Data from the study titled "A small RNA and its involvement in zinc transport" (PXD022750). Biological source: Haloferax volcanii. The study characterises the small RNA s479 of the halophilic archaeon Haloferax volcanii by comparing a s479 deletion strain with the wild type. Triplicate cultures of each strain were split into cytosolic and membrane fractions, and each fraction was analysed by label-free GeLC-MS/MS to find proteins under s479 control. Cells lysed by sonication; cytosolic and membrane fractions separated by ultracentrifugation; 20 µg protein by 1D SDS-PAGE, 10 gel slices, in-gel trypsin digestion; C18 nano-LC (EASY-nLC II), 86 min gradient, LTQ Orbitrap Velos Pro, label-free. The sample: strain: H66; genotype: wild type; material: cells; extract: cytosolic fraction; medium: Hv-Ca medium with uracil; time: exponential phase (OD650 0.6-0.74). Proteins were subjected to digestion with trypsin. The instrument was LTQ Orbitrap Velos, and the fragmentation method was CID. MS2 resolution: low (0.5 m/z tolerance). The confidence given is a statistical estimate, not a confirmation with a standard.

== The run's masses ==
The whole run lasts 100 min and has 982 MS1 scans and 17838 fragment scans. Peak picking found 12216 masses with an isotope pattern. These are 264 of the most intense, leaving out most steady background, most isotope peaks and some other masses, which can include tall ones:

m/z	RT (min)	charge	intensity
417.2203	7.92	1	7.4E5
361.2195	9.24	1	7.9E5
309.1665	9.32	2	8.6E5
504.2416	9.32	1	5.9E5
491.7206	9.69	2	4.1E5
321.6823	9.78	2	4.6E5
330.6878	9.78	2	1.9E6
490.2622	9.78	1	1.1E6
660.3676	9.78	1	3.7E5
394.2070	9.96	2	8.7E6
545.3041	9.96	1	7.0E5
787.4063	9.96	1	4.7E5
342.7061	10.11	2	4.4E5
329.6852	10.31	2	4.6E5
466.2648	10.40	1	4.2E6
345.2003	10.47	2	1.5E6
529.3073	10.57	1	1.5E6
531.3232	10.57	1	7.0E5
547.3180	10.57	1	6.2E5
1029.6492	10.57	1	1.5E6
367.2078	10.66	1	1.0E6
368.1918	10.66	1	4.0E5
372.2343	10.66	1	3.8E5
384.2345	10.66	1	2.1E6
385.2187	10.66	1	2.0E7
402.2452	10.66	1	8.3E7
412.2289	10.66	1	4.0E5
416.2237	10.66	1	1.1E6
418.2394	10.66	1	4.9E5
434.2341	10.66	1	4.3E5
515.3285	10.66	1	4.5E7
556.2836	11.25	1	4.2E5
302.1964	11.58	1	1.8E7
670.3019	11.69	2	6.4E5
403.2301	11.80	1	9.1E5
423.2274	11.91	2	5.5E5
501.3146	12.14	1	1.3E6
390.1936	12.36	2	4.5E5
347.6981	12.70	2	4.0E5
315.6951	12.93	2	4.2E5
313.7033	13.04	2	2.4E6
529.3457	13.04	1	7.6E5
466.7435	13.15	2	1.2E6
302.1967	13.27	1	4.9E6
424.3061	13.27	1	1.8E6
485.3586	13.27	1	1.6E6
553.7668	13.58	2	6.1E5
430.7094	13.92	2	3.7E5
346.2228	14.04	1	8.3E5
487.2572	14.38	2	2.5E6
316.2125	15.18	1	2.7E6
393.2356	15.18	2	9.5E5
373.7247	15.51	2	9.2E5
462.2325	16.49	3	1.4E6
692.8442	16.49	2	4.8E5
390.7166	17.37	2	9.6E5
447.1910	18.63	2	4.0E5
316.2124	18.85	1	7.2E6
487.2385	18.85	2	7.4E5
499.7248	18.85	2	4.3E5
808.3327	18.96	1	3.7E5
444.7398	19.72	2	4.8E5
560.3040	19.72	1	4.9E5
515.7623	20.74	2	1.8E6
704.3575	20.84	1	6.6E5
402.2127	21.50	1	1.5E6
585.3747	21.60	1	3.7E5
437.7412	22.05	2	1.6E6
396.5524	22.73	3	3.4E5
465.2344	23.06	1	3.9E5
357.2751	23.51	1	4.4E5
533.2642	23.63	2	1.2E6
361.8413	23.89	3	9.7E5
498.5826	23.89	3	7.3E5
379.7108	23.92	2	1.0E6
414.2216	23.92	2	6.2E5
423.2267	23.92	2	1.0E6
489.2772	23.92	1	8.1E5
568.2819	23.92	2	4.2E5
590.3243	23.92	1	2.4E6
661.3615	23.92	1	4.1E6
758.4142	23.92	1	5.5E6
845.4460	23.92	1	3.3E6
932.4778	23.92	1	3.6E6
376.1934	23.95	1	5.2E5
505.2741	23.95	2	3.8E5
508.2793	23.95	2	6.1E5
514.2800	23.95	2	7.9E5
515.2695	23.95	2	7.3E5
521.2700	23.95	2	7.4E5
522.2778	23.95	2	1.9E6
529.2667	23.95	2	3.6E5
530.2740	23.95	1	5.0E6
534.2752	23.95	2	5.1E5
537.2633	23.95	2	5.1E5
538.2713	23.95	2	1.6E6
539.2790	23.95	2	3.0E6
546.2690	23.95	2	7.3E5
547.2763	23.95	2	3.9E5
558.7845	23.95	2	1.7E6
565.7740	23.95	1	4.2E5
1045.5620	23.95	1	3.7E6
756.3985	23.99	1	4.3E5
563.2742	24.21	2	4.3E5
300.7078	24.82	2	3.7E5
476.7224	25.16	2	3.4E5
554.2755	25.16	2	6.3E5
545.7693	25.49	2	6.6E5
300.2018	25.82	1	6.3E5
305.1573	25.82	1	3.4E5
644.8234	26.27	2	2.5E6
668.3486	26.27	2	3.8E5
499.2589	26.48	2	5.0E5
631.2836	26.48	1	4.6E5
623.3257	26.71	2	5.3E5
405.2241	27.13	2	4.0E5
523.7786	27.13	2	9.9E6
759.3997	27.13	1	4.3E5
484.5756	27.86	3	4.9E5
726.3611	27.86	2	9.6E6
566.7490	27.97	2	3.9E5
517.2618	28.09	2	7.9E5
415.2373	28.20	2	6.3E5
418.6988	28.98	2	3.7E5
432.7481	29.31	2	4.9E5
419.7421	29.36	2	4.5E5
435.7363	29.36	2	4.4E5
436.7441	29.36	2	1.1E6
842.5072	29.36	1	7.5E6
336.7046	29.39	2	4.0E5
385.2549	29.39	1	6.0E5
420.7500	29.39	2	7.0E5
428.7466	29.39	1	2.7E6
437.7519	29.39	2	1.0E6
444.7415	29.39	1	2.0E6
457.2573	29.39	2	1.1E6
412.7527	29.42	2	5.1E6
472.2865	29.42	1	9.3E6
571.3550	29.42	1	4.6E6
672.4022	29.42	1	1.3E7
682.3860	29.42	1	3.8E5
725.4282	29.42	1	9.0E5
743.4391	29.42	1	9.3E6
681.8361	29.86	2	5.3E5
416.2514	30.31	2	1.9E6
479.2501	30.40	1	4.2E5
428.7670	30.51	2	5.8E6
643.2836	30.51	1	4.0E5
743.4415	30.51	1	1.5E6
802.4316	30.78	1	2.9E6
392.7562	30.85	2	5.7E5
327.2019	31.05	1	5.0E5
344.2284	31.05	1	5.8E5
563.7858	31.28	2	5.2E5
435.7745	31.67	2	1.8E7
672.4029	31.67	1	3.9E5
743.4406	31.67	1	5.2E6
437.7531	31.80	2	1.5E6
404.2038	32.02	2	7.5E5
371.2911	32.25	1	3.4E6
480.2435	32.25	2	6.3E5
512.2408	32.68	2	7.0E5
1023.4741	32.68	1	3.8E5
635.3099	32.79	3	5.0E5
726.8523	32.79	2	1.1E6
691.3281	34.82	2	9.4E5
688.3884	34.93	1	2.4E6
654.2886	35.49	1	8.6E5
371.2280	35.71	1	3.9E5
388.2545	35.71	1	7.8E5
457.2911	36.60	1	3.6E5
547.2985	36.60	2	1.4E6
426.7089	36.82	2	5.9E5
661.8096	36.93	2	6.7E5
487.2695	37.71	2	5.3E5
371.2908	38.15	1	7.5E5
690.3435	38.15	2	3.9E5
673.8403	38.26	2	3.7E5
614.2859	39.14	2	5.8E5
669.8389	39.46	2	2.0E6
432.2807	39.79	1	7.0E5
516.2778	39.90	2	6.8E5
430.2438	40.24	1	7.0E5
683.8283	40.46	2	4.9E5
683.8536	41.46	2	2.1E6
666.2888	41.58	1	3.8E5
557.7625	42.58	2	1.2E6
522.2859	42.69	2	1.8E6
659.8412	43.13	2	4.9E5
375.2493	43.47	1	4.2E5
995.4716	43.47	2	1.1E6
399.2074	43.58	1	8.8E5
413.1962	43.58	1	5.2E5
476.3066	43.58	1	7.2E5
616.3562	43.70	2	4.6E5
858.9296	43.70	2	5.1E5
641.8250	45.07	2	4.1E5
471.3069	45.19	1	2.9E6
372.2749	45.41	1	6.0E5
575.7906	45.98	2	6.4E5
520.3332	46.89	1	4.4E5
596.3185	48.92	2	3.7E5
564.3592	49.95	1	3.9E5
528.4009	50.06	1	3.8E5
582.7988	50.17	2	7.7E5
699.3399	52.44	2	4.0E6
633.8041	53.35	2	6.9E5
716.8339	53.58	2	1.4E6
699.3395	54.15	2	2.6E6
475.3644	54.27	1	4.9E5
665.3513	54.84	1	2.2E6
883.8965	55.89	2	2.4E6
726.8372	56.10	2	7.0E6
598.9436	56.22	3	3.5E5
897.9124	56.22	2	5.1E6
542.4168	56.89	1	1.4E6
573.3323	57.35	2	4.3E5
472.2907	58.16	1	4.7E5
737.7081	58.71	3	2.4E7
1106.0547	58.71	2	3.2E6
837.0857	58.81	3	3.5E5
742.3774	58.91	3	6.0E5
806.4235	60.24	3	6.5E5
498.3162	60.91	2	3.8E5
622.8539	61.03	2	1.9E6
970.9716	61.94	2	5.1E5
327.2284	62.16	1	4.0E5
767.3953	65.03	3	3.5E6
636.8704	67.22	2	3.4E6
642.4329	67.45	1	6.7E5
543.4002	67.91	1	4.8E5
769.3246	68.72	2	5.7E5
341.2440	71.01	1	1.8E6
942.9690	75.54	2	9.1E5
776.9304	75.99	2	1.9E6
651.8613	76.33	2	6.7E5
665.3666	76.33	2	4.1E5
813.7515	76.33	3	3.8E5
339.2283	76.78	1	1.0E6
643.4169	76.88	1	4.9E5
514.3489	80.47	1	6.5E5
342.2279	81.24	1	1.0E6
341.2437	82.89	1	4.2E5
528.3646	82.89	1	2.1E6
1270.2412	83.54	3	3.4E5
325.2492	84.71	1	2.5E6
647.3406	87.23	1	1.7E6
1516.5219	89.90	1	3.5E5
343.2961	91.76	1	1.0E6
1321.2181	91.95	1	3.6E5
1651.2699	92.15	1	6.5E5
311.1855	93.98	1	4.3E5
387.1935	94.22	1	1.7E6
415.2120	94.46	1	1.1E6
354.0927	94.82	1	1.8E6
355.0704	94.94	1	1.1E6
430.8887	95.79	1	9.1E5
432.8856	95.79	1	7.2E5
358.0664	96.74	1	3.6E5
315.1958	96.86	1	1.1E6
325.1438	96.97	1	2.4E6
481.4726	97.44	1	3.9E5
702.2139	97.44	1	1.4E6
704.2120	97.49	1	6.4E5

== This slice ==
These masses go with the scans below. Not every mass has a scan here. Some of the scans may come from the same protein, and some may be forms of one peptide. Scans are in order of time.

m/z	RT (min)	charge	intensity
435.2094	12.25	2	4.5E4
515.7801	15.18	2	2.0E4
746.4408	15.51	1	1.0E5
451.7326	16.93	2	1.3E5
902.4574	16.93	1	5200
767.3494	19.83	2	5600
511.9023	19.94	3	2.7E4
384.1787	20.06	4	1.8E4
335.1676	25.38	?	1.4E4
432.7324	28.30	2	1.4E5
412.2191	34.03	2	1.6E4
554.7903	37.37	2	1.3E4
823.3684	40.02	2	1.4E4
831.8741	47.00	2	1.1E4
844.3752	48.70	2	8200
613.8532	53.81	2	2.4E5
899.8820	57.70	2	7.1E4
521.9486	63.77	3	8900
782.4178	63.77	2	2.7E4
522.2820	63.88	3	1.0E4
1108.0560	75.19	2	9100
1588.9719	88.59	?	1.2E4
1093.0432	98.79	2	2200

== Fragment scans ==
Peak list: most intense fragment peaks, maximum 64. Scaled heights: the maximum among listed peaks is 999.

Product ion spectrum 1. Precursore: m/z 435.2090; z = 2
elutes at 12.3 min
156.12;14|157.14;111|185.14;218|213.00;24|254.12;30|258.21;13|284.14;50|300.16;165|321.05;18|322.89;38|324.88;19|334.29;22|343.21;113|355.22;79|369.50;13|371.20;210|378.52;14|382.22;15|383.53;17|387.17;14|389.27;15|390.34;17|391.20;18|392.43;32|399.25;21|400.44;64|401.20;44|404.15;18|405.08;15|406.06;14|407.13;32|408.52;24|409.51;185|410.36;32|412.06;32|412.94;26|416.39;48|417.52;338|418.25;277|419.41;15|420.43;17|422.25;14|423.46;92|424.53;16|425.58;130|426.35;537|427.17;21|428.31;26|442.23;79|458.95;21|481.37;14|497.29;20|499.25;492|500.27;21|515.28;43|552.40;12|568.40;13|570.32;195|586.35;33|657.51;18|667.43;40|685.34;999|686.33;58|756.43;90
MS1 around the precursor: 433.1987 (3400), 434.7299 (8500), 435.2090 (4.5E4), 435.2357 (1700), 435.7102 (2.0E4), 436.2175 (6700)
Top hit: LADAGSAAGH (99%)
Protein: MFS transporter (FQA18_00200, A0A6C0UQB3)
Assigned peaks: 157.14 [a_2]; 185.14 [b_2]; 284.14 [y_3]; 300.16 [b_3]; 343.21 [a_4 or y_8^2]; 355.22 [y_4]; 371.20 [b_4]; 426.35 [parent-H2O^2]; 428.31 [b_5]; 442.23 [y_5]; 499.25 [y_6]; 500.27 [y_6 M+1]; 515.28 [b_6]; 570.32 [y_7]; 586.35 [b_7]; 685.34 [y_8]; 756.43 [y_9]

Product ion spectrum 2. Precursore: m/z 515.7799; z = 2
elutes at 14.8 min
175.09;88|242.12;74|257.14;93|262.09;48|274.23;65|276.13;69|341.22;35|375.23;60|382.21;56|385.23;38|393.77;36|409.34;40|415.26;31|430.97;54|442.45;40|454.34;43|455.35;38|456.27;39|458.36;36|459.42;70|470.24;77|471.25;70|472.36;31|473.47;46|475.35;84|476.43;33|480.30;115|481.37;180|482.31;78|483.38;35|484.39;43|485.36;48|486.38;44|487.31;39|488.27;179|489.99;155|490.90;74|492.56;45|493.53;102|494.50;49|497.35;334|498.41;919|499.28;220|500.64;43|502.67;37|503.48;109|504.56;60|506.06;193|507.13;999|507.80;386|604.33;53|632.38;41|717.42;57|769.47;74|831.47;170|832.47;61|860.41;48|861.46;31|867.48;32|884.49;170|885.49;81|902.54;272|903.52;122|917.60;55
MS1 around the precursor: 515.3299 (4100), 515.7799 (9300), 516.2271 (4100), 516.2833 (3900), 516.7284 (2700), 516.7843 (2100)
Top hit: KANLENVDK (99%)
Protein: HGPRTase-like protein 1 (HVO_1072, D4GVR1)
Assigned peaks: 262.09 [y_2]; 409.34 [b_4-H2O]; 458.36 [y_4-NH3]; 475.35 [y_4]; 476.43 [y_4 M+1]; 507.13 [parent-H2O^2]; 604.33 [y_5]; 717.42 [y_6]; 769.47 [b_7]; 831.47 [y_7]; 832.47 [y_7 M+1]; 867.48 [b_8-NH3]; 884.49 [b_8]; 902.54 [y_8]; 903.52 [y_8 M+1]

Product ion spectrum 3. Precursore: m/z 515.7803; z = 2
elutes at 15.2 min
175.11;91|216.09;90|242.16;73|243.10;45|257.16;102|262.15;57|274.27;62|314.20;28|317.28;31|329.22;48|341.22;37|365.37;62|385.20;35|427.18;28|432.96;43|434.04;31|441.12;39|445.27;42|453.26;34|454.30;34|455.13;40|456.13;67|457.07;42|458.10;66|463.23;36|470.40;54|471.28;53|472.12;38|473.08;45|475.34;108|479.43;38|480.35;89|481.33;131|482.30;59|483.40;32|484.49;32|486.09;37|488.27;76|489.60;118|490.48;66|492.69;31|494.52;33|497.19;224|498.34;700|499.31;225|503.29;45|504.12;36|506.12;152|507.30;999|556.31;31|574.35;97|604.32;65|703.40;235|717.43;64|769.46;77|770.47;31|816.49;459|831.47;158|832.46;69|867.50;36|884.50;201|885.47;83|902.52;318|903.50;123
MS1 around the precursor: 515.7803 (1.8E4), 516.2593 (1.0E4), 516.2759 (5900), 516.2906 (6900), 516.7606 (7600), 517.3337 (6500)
The same precursor as scan 2 and at about the same time. The peaks in common include that scan's b_7, b_8, y_2, y_4, y_5, y_6, y_7 and y_8.
Top hit: KANLENVDK (99%)
Protein: HGPRTase-like protein 1 (HVO_1072, D4GVR1)
Assigned peaks: 262.15 [y_2]; 314.20 [b_3]; 475.34 [y_4]; 556.31 [b_5]; 604.32 [y_5]; 717.43 [y_6]; 769.46 [b_7]; 770.47 [b_7 M+1]; 831.47 [y_7]; 832.46 [y_7 M+1]; 867.50 [b_8-NH3]; 884.50 [b_8]; 902.52 [y_8]; 903.50 [y_8 M+1]

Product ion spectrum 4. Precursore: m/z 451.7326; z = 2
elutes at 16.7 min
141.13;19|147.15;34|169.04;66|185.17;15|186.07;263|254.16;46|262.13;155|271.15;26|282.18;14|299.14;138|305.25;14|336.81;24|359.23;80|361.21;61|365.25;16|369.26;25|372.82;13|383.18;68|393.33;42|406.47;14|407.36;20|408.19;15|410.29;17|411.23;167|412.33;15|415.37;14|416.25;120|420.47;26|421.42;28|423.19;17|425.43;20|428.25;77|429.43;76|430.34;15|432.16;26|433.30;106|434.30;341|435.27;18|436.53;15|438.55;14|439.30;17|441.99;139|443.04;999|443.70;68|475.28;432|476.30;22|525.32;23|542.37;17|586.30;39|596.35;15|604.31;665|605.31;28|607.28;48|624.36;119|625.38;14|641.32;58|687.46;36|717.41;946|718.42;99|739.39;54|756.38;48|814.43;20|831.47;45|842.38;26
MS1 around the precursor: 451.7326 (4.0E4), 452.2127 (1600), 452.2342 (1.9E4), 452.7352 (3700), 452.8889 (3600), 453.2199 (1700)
Against scan 2, this peptide measures about 128.09 Da lighter. The peaks in common include scan 2's y_2, y_4, y_5, y_6 and y_7. Moved by the same mass: that scan's b_7 to 641.32 (b_6 here), b_8 to 756.38 (b_7 here).
Top hit: ANLENVDK (99%)
Protein: HGPRTase-like protein 1 (HVO_1072, D4GVR1)
Assigned peaks: 147.15 [y_1]; 169.04 [b_2-NH3]; 186.07 [b_2]; 262.13 [y_2]; 271.15 [a_3]; 299.14 [b_3]; 359.23 [y_6^2]; 361.21 [y_3]; 411.23 [b_4-NH3]; 412.33 [b_4-NH3 M+1]; 416.25 [y_7^2]; 428.25 [b_4]; 443.04 [parent-H2O^2]; 475.28 [y_4]; 476.30 [y_4 M+1]; 525.32 [b_5-NH3]; 586.30 [y_5-H2O]; 604.31 [y_5]; 605.31 [y_5 M+1]; 624.36 [b_6-NH3]; 625.38 [b_6-NH3 M+1]; 641.32 [b_6]; 717.41 [y_6]; 718.42 [y_6 M+1]; 739.39 [b_7-NH3]; 756.38 [b_7]; 831.47 [y_7]

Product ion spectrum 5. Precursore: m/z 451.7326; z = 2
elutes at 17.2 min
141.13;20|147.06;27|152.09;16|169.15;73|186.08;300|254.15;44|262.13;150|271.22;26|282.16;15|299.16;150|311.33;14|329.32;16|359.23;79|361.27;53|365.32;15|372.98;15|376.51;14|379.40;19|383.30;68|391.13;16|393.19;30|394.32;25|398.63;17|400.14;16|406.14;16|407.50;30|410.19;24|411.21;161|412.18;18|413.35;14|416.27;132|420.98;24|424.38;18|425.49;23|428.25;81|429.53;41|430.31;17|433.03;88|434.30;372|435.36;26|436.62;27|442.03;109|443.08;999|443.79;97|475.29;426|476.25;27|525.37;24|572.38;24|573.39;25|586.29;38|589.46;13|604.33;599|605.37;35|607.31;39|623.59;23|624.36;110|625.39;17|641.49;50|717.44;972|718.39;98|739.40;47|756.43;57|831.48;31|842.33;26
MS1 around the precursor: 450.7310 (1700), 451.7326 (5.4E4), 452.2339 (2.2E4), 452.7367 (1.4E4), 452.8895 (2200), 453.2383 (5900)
The same precursor as scan 4 and at about the same time. Recurring here: scan 4's y_2, y_3, y_4, y_5, y_6, y_6^2, y_7 and y_7^2.
Top hit: ANLENVDK (99%)
Protein: HGPRTase-like protein 1 (HVO_1072, D4GVR1)
Assigned peaks: 147.06 [y_1]; 169.15 [b_2-NH3]; 186.08 [b_2]; 262.13 [y_2]; 271.22 [a_3]; 299.16 [b_3]; 359.23 [y_6^2]; 361.27 [y_3]; 410.19 [b_4-H2O]; 411.21 [b_4-NH3]; 412.18 [b_4-NH3 M+1]; 416.27 [y_7^2]; 428.25 [b_4]; 443.08 [parent-H2O^2]; 475.29 [y_4]; 476.25 [y_4 M+1]; 586.29 [y_5-H2O]; 604.33 [y_5]; 605.37 [y_5 M+1]; 624.36 [b_6-NH3]; 625.39 [b_6-NH3 M+1]; 641.49 [b_6]; 717.44 [y_6]; 718.39 [y_6 M+1]; 739.40 [b_7-NH3]; 756.43 [b_7]; 831.48 [y_7]

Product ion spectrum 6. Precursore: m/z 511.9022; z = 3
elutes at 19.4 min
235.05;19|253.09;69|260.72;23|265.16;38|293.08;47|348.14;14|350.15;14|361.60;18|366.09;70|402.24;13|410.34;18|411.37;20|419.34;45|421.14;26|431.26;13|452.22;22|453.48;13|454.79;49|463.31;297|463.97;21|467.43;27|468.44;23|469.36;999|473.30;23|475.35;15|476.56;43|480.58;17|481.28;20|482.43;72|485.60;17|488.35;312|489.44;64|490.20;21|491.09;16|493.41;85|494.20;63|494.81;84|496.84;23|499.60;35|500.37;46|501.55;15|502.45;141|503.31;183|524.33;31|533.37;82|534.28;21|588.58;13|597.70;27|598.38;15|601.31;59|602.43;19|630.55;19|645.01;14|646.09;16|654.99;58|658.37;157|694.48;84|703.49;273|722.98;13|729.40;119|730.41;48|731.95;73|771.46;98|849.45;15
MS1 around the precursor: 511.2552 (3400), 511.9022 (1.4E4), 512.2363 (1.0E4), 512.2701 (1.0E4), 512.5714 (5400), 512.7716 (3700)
Top hit: AGPNELDDSDHHVK (99%)
Protein: HGPRTase-like protein 1 (HVO_1072, D4GVR1)
Assigned peaks: 419.34 [y_7^2]; 452.22 [b_5-NH3]; 463.31 [b_13^3 or y_12-H2O^3]; 469.36 [b_5 or y_12^3]; 488.35 [y_13^3]; 503.31 [y_4-NH3]; 533.37 [y_9^2]; 597.70 [y_10^2]; 654.99 [y_11^2]; 694.48 [b_13^2 or y_12-H2O^2]; 703.49 [y_12^2]; 731.95 [y_13^2]

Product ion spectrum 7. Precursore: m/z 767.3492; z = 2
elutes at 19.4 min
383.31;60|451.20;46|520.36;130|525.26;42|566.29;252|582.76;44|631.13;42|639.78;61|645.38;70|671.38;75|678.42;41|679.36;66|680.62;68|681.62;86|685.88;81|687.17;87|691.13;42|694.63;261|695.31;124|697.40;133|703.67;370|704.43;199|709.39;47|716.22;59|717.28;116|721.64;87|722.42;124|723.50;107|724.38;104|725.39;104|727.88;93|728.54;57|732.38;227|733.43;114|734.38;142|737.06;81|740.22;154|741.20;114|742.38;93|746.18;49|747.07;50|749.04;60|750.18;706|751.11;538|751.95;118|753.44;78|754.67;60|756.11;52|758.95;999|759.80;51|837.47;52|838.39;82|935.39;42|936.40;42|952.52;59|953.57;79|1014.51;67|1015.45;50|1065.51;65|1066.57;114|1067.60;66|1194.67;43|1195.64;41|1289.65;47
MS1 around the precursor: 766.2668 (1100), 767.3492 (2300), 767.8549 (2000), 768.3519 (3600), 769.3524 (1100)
Top hit: AGPNELDDSDHHVK (99%)
Protein: HGPRTase-like protein 1 (HVO_1072, D4GVR1)
Assigned peaks: 383.31 [y_3]; 451.20 [b_5-H2O]; 520.36 [y_4]; 679.36 [b_7-H2O]; 694.63 [b_13^2 or y_12-H2O^2]; 697.40 [b_7]; 703.67 [y_12^2]; 722.42 [y_6]; 837.47 [y_7]; 935.39 [y_8-NH3]; 952.52 [y_8]; 1014.51 [b_10]; 1015.45 [b_10 M+1]; 1065.51 [y_9]; 1194.67 [y_10]

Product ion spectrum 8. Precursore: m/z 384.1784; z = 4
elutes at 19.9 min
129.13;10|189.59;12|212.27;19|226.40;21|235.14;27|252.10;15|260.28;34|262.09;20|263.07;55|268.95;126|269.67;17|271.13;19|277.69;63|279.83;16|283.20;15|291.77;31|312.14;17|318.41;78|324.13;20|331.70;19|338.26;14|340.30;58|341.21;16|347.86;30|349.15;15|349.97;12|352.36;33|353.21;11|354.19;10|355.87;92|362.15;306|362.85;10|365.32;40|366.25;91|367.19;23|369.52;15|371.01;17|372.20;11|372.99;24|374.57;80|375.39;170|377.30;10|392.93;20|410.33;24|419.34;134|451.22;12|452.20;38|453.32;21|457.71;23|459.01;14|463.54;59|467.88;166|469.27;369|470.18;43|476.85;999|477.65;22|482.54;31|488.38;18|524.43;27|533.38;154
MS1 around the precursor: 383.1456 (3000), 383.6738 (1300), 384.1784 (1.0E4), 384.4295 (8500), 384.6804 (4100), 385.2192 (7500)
Top hit: AGPNELDDSDHHVK (99%)
Protein: HGPRTase-like protein 1 (HVO_1072, D4GVR1)
Assigned peaks: 355.87 [y_9^3]; 362.15 [y_6^2]; 366.25 [y_3-NH3]; 367.19 [y_3-NH3 M+1]; 419.34 [y_7^2]; 452.20 [b_5-NH3]; 467.88 [y_8-H2O^2]; 469.27 [b_5]; 470.18 [b_5 M+1]; 476.85 [y_8^2]; 533.38 [y_9^2]

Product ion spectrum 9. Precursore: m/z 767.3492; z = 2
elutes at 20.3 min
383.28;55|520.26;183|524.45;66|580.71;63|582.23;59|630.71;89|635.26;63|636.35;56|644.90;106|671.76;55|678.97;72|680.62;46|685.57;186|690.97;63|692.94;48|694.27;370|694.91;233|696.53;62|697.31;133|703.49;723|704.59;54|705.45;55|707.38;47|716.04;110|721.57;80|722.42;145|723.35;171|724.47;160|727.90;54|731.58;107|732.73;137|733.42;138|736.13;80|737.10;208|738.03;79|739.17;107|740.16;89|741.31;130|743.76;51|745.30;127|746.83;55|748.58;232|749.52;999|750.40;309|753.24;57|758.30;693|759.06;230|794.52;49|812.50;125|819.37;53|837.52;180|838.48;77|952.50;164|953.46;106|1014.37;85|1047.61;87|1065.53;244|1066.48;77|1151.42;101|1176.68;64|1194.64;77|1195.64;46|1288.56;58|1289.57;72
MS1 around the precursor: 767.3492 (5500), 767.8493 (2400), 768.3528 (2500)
The same precursor as scan 7. The peaks in common include that scan's y_3, y_4, y_6, y_7, y_8, y_9, y_10 and y_12^2.
Top hit: AGPNELDDSDHHVK (99%)
Protein: HGPRTase-like protein 1 (HVO_1072, D4GVR1)
Assigned peaks: 383.28 [y_3]; 520.26 [y_4]; 582.23 [b_6]; 635.26 [y_5]; 644.90 [b_12^2]; 694.27 [b_13^2 or y_12-H2O^2]; 697.31 [b_7]; 703.49 [y_12^2]; 705.45 [y_6-NH3]; 722.42 [y_6]; 758.30 [parent-H2O^2]; 794.52 [b_8-H2O]; 812.50 [b_8]; 819.37 [y_7-H2O]; 837.52 [y_7]; 838.48 [y_7 M+1]; 952.50 [y_8]; 953.46 [y_8 M+1]; 1014.37 [b_10]; 1047.61 [y_9-H2O]; 1065.53 [y_9]; 1066.48 [y_9 M+1]; 1151.42 [b_11]; 1176.68 [y_10-H2O]; 1194.64 [y_10]; 1195.64 [y_10 M+1]; 1288.56 [b_12]

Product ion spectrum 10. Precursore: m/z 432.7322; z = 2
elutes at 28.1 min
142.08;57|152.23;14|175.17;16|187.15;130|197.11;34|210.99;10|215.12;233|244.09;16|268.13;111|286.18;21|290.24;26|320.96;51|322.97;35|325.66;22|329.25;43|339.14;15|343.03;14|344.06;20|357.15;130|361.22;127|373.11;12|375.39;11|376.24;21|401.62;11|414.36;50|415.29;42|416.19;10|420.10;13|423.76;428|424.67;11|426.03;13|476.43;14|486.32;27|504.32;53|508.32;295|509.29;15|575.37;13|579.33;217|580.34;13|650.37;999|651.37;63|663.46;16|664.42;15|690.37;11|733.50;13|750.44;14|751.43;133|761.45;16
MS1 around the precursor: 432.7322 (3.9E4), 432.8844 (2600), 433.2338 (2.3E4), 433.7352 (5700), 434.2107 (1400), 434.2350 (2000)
Top hit: ITAAFADR (99%)
Protein: NADH-quinone oxidoreductase subunit H (FQA18_00790, A0A558GFK5)
Assigned peaks: 187.15 [a_2]; 197.11 [b_2-H2O]; 215.12 [b_2]; 268.13 [b_3-H2O]; 286.18 [b_3]; 325.66 [y_6^2]; 329.25 [a_4]; 357.15 [b_4]; 361.22 [y_3]; 376.24 [y_7^2]; 423.76 [parent-H2O^2]; 486.32 [b_5-H2O]; 504.32 [b_5]; 508.32 [y_4]; 509.29 [y_4 M+1]; 579.33 [y_5]; 580.34 [y_5 M+1]; 650.37 [y_6]; 651.37 [y_6 M+1]; 751.43 [y_7]

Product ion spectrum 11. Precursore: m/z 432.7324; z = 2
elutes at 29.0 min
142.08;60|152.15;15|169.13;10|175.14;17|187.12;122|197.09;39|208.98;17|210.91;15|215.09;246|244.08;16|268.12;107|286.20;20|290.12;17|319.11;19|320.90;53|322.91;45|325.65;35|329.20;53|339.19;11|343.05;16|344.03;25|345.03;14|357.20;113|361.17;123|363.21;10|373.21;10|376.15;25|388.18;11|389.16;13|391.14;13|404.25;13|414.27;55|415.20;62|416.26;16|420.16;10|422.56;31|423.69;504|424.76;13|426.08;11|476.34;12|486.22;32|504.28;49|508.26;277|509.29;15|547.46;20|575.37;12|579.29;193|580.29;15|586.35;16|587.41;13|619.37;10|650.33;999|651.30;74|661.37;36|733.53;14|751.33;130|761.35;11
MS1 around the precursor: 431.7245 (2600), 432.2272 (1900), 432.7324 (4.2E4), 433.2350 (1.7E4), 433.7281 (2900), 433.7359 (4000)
The same precursor as scan 10. Shared peaks include scan 10's b_5, y_3, y_4, y_5, y_6, y_6^2, y_7 and y_7^2.
Top hit: ITAAFADR (99%)
Protein: NADH-quinone oxidoreductase subunit H (FQA18_00790, A0A558GFK5)
Assigned peaks: 187.12 [a_2]; 197.09 [b_2-H2O]; 215.09 [b_2]; 268.12 [b_3-H2O]; 286.20 [b_3]; 325.65 [y_6^2]; 329.20 [a_4]; 357.20 [b_4]; 361.17 [y_3]; 376.15 [y_7^2]; 423.69 [parent-H2O^2]; 486.22 [b_5-H2O]; 504.28 [b_5]; 508.26 [y_4]; 509.29 [y_4 M+1]; 579.29 [y_5]; 580.29 [y_5 M+1]; 650.33 [y_6]; 651.30 [y_6 M+1]; 751.33 [y_7]

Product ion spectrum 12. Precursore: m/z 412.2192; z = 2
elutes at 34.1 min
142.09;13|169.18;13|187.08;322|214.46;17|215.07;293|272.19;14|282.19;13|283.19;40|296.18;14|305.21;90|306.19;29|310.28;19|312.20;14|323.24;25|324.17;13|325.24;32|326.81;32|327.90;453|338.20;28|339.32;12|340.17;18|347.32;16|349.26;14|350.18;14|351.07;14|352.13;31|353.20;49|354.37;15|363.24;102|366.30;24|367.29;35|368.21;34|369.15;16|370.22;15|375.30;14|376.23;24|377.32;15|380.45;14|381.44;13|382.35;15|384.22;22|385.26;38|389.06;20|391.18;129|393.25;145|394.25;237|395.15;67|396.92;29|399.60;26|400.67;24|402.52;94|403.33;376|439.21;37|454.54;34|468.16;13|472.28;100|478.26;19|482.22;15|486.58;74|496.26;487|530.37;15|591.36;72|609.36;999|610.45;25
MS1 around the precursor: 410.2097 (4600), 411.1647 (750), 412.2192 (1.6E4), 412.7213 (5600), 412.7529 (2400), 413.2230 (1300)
Top hit: DVLGTYR (99%)
Protein: MFS transporter (FQA18_00200, A0A6C0UQB3)
Assigned peaks: 187.08 [a_2]; 215.07 [b_2]; 305.21 [y_5^2]; 338.20 [y_2]; 367.29 [b_4-H2O]; 385.26 [b_4]; 403.33 [parent-H2O^2]; 439.21 [y_3]; 496.26 [y_4]; 591.36 [y_5-H2O]; 609.36 [y_5]; 610.45 [y_5 M+1]

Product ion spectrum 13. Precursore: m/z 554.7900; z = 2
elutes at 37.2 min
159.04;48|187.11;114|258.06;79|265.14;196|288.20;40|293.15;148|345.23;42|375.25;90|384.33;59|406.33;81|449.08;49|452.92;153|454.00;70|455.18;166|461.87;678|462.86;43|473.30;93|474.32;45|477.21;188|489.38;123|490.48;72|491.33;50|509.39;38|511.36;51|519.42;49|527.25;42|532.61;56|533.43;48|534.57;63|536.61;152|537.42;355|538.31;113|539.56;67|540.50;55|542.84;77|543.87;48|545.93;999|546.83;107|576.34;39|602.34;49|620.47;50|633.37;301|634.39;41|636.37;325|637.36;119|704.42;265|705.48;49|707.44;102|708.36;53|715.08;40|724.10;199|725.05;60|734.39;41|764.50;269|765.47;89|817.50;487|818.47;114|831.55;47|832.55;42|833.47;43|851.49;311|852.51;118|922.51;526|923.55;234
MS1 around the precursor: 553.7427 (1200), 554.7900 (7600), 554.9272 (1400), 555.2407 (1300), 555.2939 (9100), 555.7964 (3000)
Top hit: SVASGAFNSLR (99%)
Protein: MFS transporter (FQA18_00200, A0A6C0UQB3)
Assigned peaks: 187.11 [b_2]; 258.06 [b_3]; 288.20 [y_2]; 345.23 [b_4]; 375.25 [y_3]; 384.33 [b_5-H2O]; 452.92 [y_9-H2O^2]; 455.18 [b_6-H2O]; 461.87 [y_9^2]; 473.30 [b_6]; 489.38 [y_4]; 511.36 [y_10^2]; 545.93 [parent-H2O^2]; 602.34 [b_7-H2O]; 620.47 [b_7]; 636.37 [y_5]; 637.36 [y_5 M+1]; 707.44 [y_6]; 708.36 [y_6 M+1]; 734.39 [b_8]; 764.50 [y_7]; 765.47 [y_7 M+1]; 833.47 [y_8-H2O]; 851.49 [y_8]; 852.51 [y_8 M+1]; 922.51 [y_9]; 923.55 [y_9 M+1]

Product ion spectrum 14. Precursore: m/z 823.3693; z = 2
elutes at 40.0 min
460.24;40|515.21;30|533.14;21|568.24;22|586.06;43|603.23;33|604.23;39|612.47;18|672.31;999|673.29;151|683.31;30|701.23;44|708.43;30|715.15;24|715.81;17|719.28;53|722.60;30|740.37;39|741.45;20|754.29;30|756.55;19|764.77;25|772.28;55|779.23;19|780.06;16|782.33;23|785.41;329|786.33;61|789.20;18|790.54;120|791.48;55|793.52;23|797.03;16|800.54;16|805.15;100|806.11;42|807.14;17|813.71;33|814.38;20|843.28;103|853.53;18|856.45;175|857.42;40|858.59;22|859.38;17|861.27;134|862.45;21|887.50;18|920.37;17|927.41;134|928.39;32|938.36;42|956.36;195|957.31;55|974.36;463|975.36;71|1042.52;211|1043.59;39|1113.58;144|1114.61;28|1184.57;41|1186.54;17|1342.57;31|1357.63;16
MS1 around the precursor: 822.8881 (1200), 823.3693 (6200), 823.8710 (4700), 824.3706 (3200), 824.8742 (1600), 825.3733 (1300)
Top hit: SDDGSAADAALPDGVER (99%)
Protein: Fibrillarin-like rRNA/tRNA 2'-O-methyltransferase (flpA, A0A8T5CZ49)
Assigned peaks: 460.24 [y_4]; 515.21 [b_6-H2O]; 533.14 [b_6]; 604.23 [b_7]; 672.31 [y_6]; 673.29 [y_6 M+1]; 701.23 [b_8-H2O]; 719.28 [b_8]; 772.28 [b_9-H2O]; 785.41 [y_7]; 786.33 [y_7 M+1]; 814.38 [parent-H2O^2]; 843.28 [b_10-H2O]; 856.45 [y_8]; 857.42 [y_8 M+1]; 861.27 [b_10]; 862.45 [b_10 M+1]; 927.41 [y_9]; 928.39 [y_9 M+1]; 956.36 [b_11-H2O]; 957.31 [b_11-H2O M+1]; 974.36 [b_11]; 975.36 [b_11 M+1]; 1042.52 [y_10]; 1043.59 [y_10 M+1]; 1113.58 [y_11]; 1114.61 [y_11 M+1]; 1184.57 [y_12]; 1342.57 [b_15]

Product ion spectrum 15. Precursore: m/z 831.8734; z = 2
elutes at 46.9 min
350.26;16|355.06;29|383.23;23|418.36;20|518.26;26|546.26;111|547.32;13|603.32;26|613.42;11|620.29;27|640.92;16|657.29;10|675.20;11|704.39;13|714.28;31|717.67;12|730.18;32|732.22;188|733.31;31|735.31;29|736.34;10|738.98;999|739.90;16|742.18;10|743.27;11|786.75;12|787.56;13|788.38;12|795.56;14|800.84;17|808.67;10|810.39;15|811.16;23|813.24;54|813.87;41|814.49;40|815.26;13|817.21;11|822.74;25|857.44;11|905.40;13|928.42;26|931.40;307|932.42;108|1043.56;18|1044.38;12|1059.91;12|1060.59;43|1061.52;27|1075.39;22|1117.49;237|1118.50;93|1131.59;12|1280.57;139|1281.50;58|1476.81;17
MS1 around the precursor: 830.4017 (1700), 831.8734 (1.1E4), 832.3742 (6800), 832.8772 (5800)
Top hit: GEPVYGEPVDSDGWR (99%)
Protein: Fibrillarin-like rRNA/tRNA 2'-O-methyltransferase (flpA, A0A8T5CZ49)
Assigned peaks: 355.06 [a_4]; 383.23 [b_4]; 418.36 [y_3]; 518.26 [a_5]; 546.26 [b_5]; 547.32 [b_5 M+1]; 603.32 [b_6]; 620.29 [y_5]; 714.28 [b_7-H2O]; 732.22 [b_7]; 733.31 [b_7 M+1]; 735.31 [y_6]; 736.34 [y_6 M+1]; 738.98 [y_13^2]; 822.74 [parent-H2O^2]; 928.42 [b_9]; 931.40 [y_8]; 932.42 [y_8 M+1]; 1060.59 [y_9]; 1061.52 [y_9 M+1]; 1117.49 [y_10]; 1118.50 [y_10 M+1]; 1280.57 [y_11]; 1281.50 [y_11 M+1]

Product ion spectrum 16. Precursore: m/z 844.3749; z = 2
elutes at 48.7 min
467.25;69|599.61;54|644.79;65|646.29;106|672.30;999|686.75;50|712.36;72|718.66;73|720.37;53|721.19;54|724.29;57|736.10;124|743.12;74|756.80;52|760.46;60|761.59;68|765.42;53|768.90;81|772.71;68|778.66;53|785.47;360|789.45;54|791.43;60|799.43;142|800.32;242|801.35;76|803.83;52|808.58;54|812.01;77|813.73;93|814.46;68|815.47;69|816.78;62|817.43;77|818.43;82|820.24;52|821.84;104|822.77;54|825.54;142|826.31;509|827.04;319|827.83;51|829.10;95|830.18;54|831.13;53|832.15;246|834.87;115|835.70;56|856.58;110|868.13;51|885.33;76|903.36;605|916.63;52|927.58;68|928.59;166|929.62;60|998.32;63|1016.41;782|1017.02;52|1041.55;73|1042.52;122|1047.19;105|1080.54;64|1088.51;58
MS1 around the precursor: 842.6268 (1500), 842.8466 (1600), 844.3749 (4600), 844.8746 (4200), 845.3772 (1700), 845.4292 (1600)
Against scan 14, this peptide measures about 42.01 Da heavier. Shared peaks include scan 14's y_6, y_7, y_8, y_9 and y_10. Shifted by that mass: that scan's b_7 to 646.29, b_10 to 903.36, b_11 to 1016.41.
Top hit: [Acetyl]-SDDGSAADAALPDGVER (90%)
Protein: Fibrillarin-like rRNA/tRNA 2'-O-methyltransferase (flpA, A0A8T5CZ49)
Assigned peaks: 646.29 [b_7]; 672.30 [y_6]; 785.47 [y_7]; 856.58 [y_8]; 885.33 [b_10-H2O]; 903.36 [b_10]; 927.58 [y_9]; 1016.41 [b_11]; 1042.52 [y_10]

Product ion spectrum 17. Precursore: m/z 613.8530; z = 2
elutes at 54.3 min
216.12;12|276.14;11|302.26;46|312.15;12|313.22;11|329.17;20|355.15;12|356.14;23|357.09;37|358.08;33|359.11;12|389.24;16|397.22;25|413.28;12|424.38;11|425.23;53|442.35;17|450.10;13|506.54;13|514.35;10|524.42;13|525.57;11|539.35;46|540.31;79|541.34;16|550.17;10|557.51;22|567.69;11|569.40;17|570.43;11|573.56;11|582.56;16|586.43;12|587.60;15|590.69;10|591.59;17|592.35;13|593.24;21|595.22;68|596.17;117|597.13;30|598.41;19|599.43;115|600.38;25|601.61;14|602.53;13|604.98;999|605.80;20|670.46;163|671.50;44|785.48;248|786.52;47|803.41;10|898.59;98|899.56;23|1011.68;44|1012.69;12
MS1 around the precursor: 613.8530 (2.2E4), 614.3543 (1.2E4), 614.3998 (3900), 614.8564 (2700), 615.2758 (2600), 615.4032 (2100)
Top hit: QSLLDAPIIEK (99%)
Protein: HGPRTase-like protein 1 (HVO_1072, D4GVR1)
Assigned peaks: 329.17 [b_3]; 425.23 [b_4-NH3]; 539.35 [b_5-H2O]; 540.31 [b_5-NH3]; 541.34 [b_5-NH3 M+1]; 557.51 [b_5]; 599.43 [y_5]; 604.98 [parent-H2O^2]; 670.46 [y_6]; 671.50 [y_6 M+1]; 785.48 [y_7]; 786.52 [y_7 M+1]; 898.59 [y_8]; 899.56 [y_8 M+1]; 1011.68 [y_9]; 1012.69 [y_9 M+1]

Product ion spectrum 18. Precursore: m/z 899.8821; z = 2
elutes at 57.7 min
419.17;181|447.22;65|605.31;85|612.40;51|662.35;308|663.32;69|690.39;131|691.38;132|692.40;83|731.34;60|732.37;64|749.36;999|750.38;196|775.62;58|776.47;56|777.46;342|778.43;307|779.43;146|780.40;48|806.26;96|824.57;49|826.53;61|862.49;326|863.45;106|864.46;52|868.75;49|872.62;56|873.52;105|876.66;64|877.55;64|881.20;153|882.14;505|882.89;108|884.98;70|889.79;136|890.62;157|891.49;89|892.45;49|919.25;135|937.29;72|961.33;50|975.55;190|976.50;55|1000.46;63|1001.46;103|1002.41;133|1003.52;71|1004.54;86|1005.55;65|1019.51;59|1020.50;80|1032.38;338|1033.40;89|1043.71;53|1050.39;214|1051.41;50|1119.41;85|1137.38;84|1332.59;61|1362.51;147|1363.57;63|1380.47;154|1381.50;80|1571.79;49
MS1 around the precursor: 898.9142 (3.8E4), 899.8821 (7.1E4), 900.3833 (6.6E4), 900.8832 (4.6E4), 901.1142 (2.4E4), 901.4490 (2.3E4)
Top hit: not identified

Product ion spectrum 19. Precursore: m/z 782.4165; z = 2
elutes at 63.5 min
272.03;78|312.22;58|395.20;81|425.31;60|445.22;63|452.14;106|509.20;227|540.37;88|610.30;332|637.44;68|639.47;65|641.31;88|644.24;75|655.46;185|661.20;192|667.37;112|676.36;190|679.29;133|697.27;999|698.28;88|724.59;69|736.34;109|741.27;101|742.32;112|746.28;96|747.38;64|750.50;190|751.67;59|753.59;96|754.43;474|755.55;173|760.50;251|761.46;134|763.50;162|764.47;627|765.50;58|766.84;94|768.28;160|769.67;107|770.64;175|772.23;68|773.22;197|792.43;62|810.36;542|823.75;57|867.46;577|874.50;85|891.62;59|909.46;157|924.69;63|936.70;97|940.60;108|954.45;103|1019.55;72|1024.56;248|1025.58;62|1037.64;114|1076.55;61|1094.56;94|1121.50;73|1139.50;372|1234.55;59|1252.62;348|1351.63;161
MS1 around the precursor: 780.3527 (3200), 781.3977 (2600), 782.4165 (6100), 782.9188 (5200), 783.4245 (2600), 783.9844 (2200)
Top hit: VLVLDDVLSTGGTM[Oxidation]K (99%)
Protein: HGPRTase-like protein 1 (HVO_1072, D4GVR1)
Assigned peaks: 312.22 [b_3]; 395.20 [y_3]; 425.31 [b_4]; 452.14 [y_4]; 509.20 [y_5]; 540.37 [b_5]; 610.30 [y_6]; 637.44 [b_6-H2O]; 655.46 [b_6]; 667.37 [y_13-H2O^2]; 676.36 [y_13^2]; 679.29 [y_7-H2O]; 697.27 [y_7]; 698.28 [y_7 M+1]; 736.34 [b_7-H2O]; 754.43 [b_7]; 755.55 [b_7 M+1]; 773.22 [parent-H2O^2]; 792.43 [y_8-H2O]; 810.36 [y_8]; 867.46 [b_8]; 909.46 [y_9]; 954.45 [b_9]; 1024.56 [y_10]; 1025.58 [y_10 M+1]; 1037.64 [b_10-H2O]; 1094.56 [b_11-H2O]; 1121.50 [y_11-H2O]; 1139.50 [y_11]; 1234.55 [y_12-H2O]; 1252.62 [y_12]; 1351.63 [y_13]

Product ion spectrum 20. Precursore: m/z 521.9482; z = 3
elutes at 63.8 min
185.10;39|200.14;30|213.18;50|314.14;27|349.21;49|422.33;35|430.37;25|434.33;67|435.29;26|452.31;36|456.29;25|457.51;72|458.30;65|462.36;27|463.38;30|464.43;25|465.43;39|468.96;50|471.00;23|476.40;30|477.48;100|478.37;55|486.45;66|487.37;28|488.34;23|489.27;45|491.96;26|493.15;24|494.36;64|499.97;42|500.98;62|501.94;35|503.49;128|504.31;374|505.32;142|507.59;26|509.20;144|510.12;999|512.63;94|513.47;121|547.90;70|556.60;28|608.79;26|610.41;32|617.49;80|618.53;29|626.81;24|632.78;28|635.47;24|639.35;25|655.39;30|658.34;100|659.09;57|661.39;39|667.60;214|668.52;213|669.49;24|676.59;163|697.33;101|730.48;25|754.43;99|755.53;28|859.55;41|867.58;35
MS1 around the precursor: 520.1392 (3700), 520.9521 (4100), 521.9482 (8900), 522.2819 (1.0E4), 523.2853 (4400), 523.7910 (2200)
Same neutral mass as scan 19, in a different charge state and at about the same time. The peaks in common include that scan's b_6, b_7, b_8, y_4, y_5, y_6, y_7 and y_13^2.
Top hit: VLVLDDVLSTGGTM[Oxidation]K (99%)
Protein: HGPRTase-like protein 1 (HVO_1072, D4GVR1)
Assigned peaks: 213.18 [b_2]; 349.21 [y_7^2]; 452.31 [y_4]; 509.20 [y_5]; 512.63 [y_10^2]; 610.41 [y_6]; 655.39 [b_6]; 667.60 [y_13-H2O^2]; 676.59 [y_13^2]; 697.33 [y_7]; 754.43 [b_7]; 755.53 [b_7 M+1]; 867.58 [b_8]

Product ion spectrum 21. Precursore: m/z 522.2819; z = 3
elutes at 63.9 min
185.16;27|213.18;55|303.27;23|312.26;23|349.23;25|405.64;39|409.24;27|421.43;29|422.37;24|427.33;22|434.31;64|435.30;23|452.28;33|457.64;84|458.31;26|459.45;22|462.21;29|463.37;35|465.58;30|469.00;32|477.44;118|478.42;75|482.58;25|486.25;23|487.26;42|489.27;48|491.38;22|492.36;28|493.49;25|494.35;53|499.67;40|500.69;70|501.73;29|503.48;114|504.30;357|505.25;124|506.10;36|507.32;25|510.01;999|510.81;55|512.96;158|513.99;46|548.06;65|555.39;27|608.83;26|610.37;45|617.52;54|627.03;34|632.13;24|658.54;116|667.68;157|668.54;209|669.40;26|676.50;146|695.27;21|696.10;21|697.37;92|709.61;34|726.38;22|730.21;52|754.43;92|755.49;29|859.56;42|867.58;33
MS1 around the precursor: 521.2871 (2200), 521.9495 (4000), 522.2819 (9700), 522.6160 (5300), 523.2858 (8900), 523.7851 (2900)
Top hit: VLVLDDVLSTGGTM[Oxidation]K via the M+1 peak (99%)
Protein: HGPRTase-like protein 1 (HVO_1072, D4GVR1)
Assigned peaks: 185.16 [a_2]; 213.18 [b_2]; 312.26 [b_3]; 452.28 [y_4]; 512.96 [y_10^2]; 610.37 [y_6]; 667.68 [y_13-H2O^2 or y_13-NH3^2]; 676.50 [y_13^2]; 697.37 [y_7]; 754.43 [b_7]; 755.49 [b_7 M+1]; 867.58 [b_8]

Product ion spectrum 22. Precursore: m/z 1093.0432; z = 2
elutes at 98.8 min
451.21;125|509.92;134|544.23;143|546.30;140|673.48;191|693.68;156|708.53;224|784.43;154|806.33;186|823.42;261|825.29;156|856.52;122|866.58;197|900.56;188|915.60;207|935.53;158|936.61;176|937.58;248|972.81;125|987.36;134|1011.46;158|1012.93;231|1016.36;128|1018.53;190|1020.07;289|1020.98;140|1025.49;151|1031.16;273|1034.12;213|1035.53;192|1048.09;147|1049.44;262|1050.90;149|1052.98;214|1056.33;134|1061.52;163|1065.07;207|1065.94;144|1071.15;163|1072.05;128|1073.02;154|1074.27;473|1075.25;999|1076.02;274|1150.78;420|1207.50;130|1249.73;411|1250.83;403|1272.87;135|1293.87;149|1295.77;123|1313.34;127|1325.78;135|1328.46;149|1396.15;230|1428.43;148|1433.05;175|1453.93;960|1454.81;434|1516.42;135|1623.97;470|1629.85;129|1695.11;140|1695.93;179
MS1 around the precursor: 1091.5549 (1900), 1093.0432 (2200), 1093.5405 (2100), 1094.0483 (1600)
Top hit: TPYEAGIGFVVDLDTEFVGR (90%)
Protein: Probable aminomethyltransferase (gcvT, A0A558G8I0)
Assigned peaks: 544.23 [b_5-H2O]; 708.53 [y_6]; 823.42 [y_7]; 936.61 [y_8 or b_9]; 1035.53 [b_10]; 1150.78 [y_10]; 1249.73 [y_11]; 1250.83 [y_11 M+1]; 1453.93 [y_13]; 1454.81 [y_13 M+1]; 1623.97 [y_15]; 1695.11 [y_16]; 1695.93 [y_16 M+1]

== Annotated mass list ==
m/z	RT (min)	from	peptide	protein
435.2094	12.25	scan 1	LADAGSAAGH	MFS transporter (A0A6C0UQB3)
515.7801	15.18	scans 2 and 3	KANLENVDK	HVO_1072
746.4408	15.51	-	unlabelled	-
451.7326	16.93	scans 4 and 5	ANLENVDK	HVO_1072
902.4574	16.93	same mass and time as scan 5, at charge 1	ANLENVDK	HVO_1072
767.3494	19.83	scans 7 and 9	AGPNELDDSDHHVK	HVO_1072
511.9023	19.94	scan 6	AGPNELDDSDHHVK	HVO_1072
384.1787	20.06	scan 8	AGPNELDDSDHHVK	HVO_1072
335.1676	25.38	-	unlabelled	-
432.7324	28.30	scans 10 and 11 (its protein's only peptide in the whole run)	ITAAFADR	NADH-quinone oxidoreductase subunit H (A0A558GFK5) (rests on one peptide)
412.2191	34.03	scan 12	DVLGTYR	MFS transporter (A0A6C0UQB3)
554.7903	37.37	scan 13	SVASGAFNSLR	MFS transporter (A0A6C0UQB3)
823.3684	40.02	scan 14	SDDGSAADAALPDGVER	flpA
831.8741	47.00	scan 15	GEPVYGEPVDSDGWR	flpA
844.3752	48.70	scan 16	[Acetyl]-SDDGSAADAALPDGVER	flpA
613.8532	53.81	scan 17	QSLLDAPIIEK	HVO_1072
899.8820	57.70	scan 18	unlabelled	-
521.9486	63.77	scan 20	VLVLDDVLSTGGTM[Oxidation]K	HVO_1072
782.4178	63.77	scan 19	VLVLDDVLSTGGTM[Oxidation]K	HVO_1072
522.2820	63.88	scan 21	VLVLDDVLSTGGTM[Oxidation]K via the M+1 peak	HVO_1072
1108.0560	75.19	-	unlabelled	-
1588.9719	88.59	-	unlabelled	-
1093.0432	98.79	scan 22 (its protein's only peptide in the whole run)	TPYEAGIGFVVDLDTEFVGR	gcvT (rests on one peptide)

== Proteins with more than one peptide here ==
- Scans 1, 12 and 13: 3 peptides of MFS transporter (FQA18_00200, A0A6C0UQB3). These scans cover residues 193-199, 322-332 and 379-388 of its 388 residues.
- Scans 2, 3, 4, 5, 6, 7, 8, 9, 17, 19, 20 and 21: 5 peptides of HGPRTase-like protein 1 (HVO_1072, D4GVR1). These scans cover residues 6-16, 48-56, 117-131 and 154-167 of its 188 residues.
- Scans 14, 15 and 16: 2 peptides of Fibrillarin-like rRNA/tRNA 2'-O-methyltransferase (flpA, A0A8T5CZ49). These scans cover residues 2-18 and 31-45 of its 219 residues.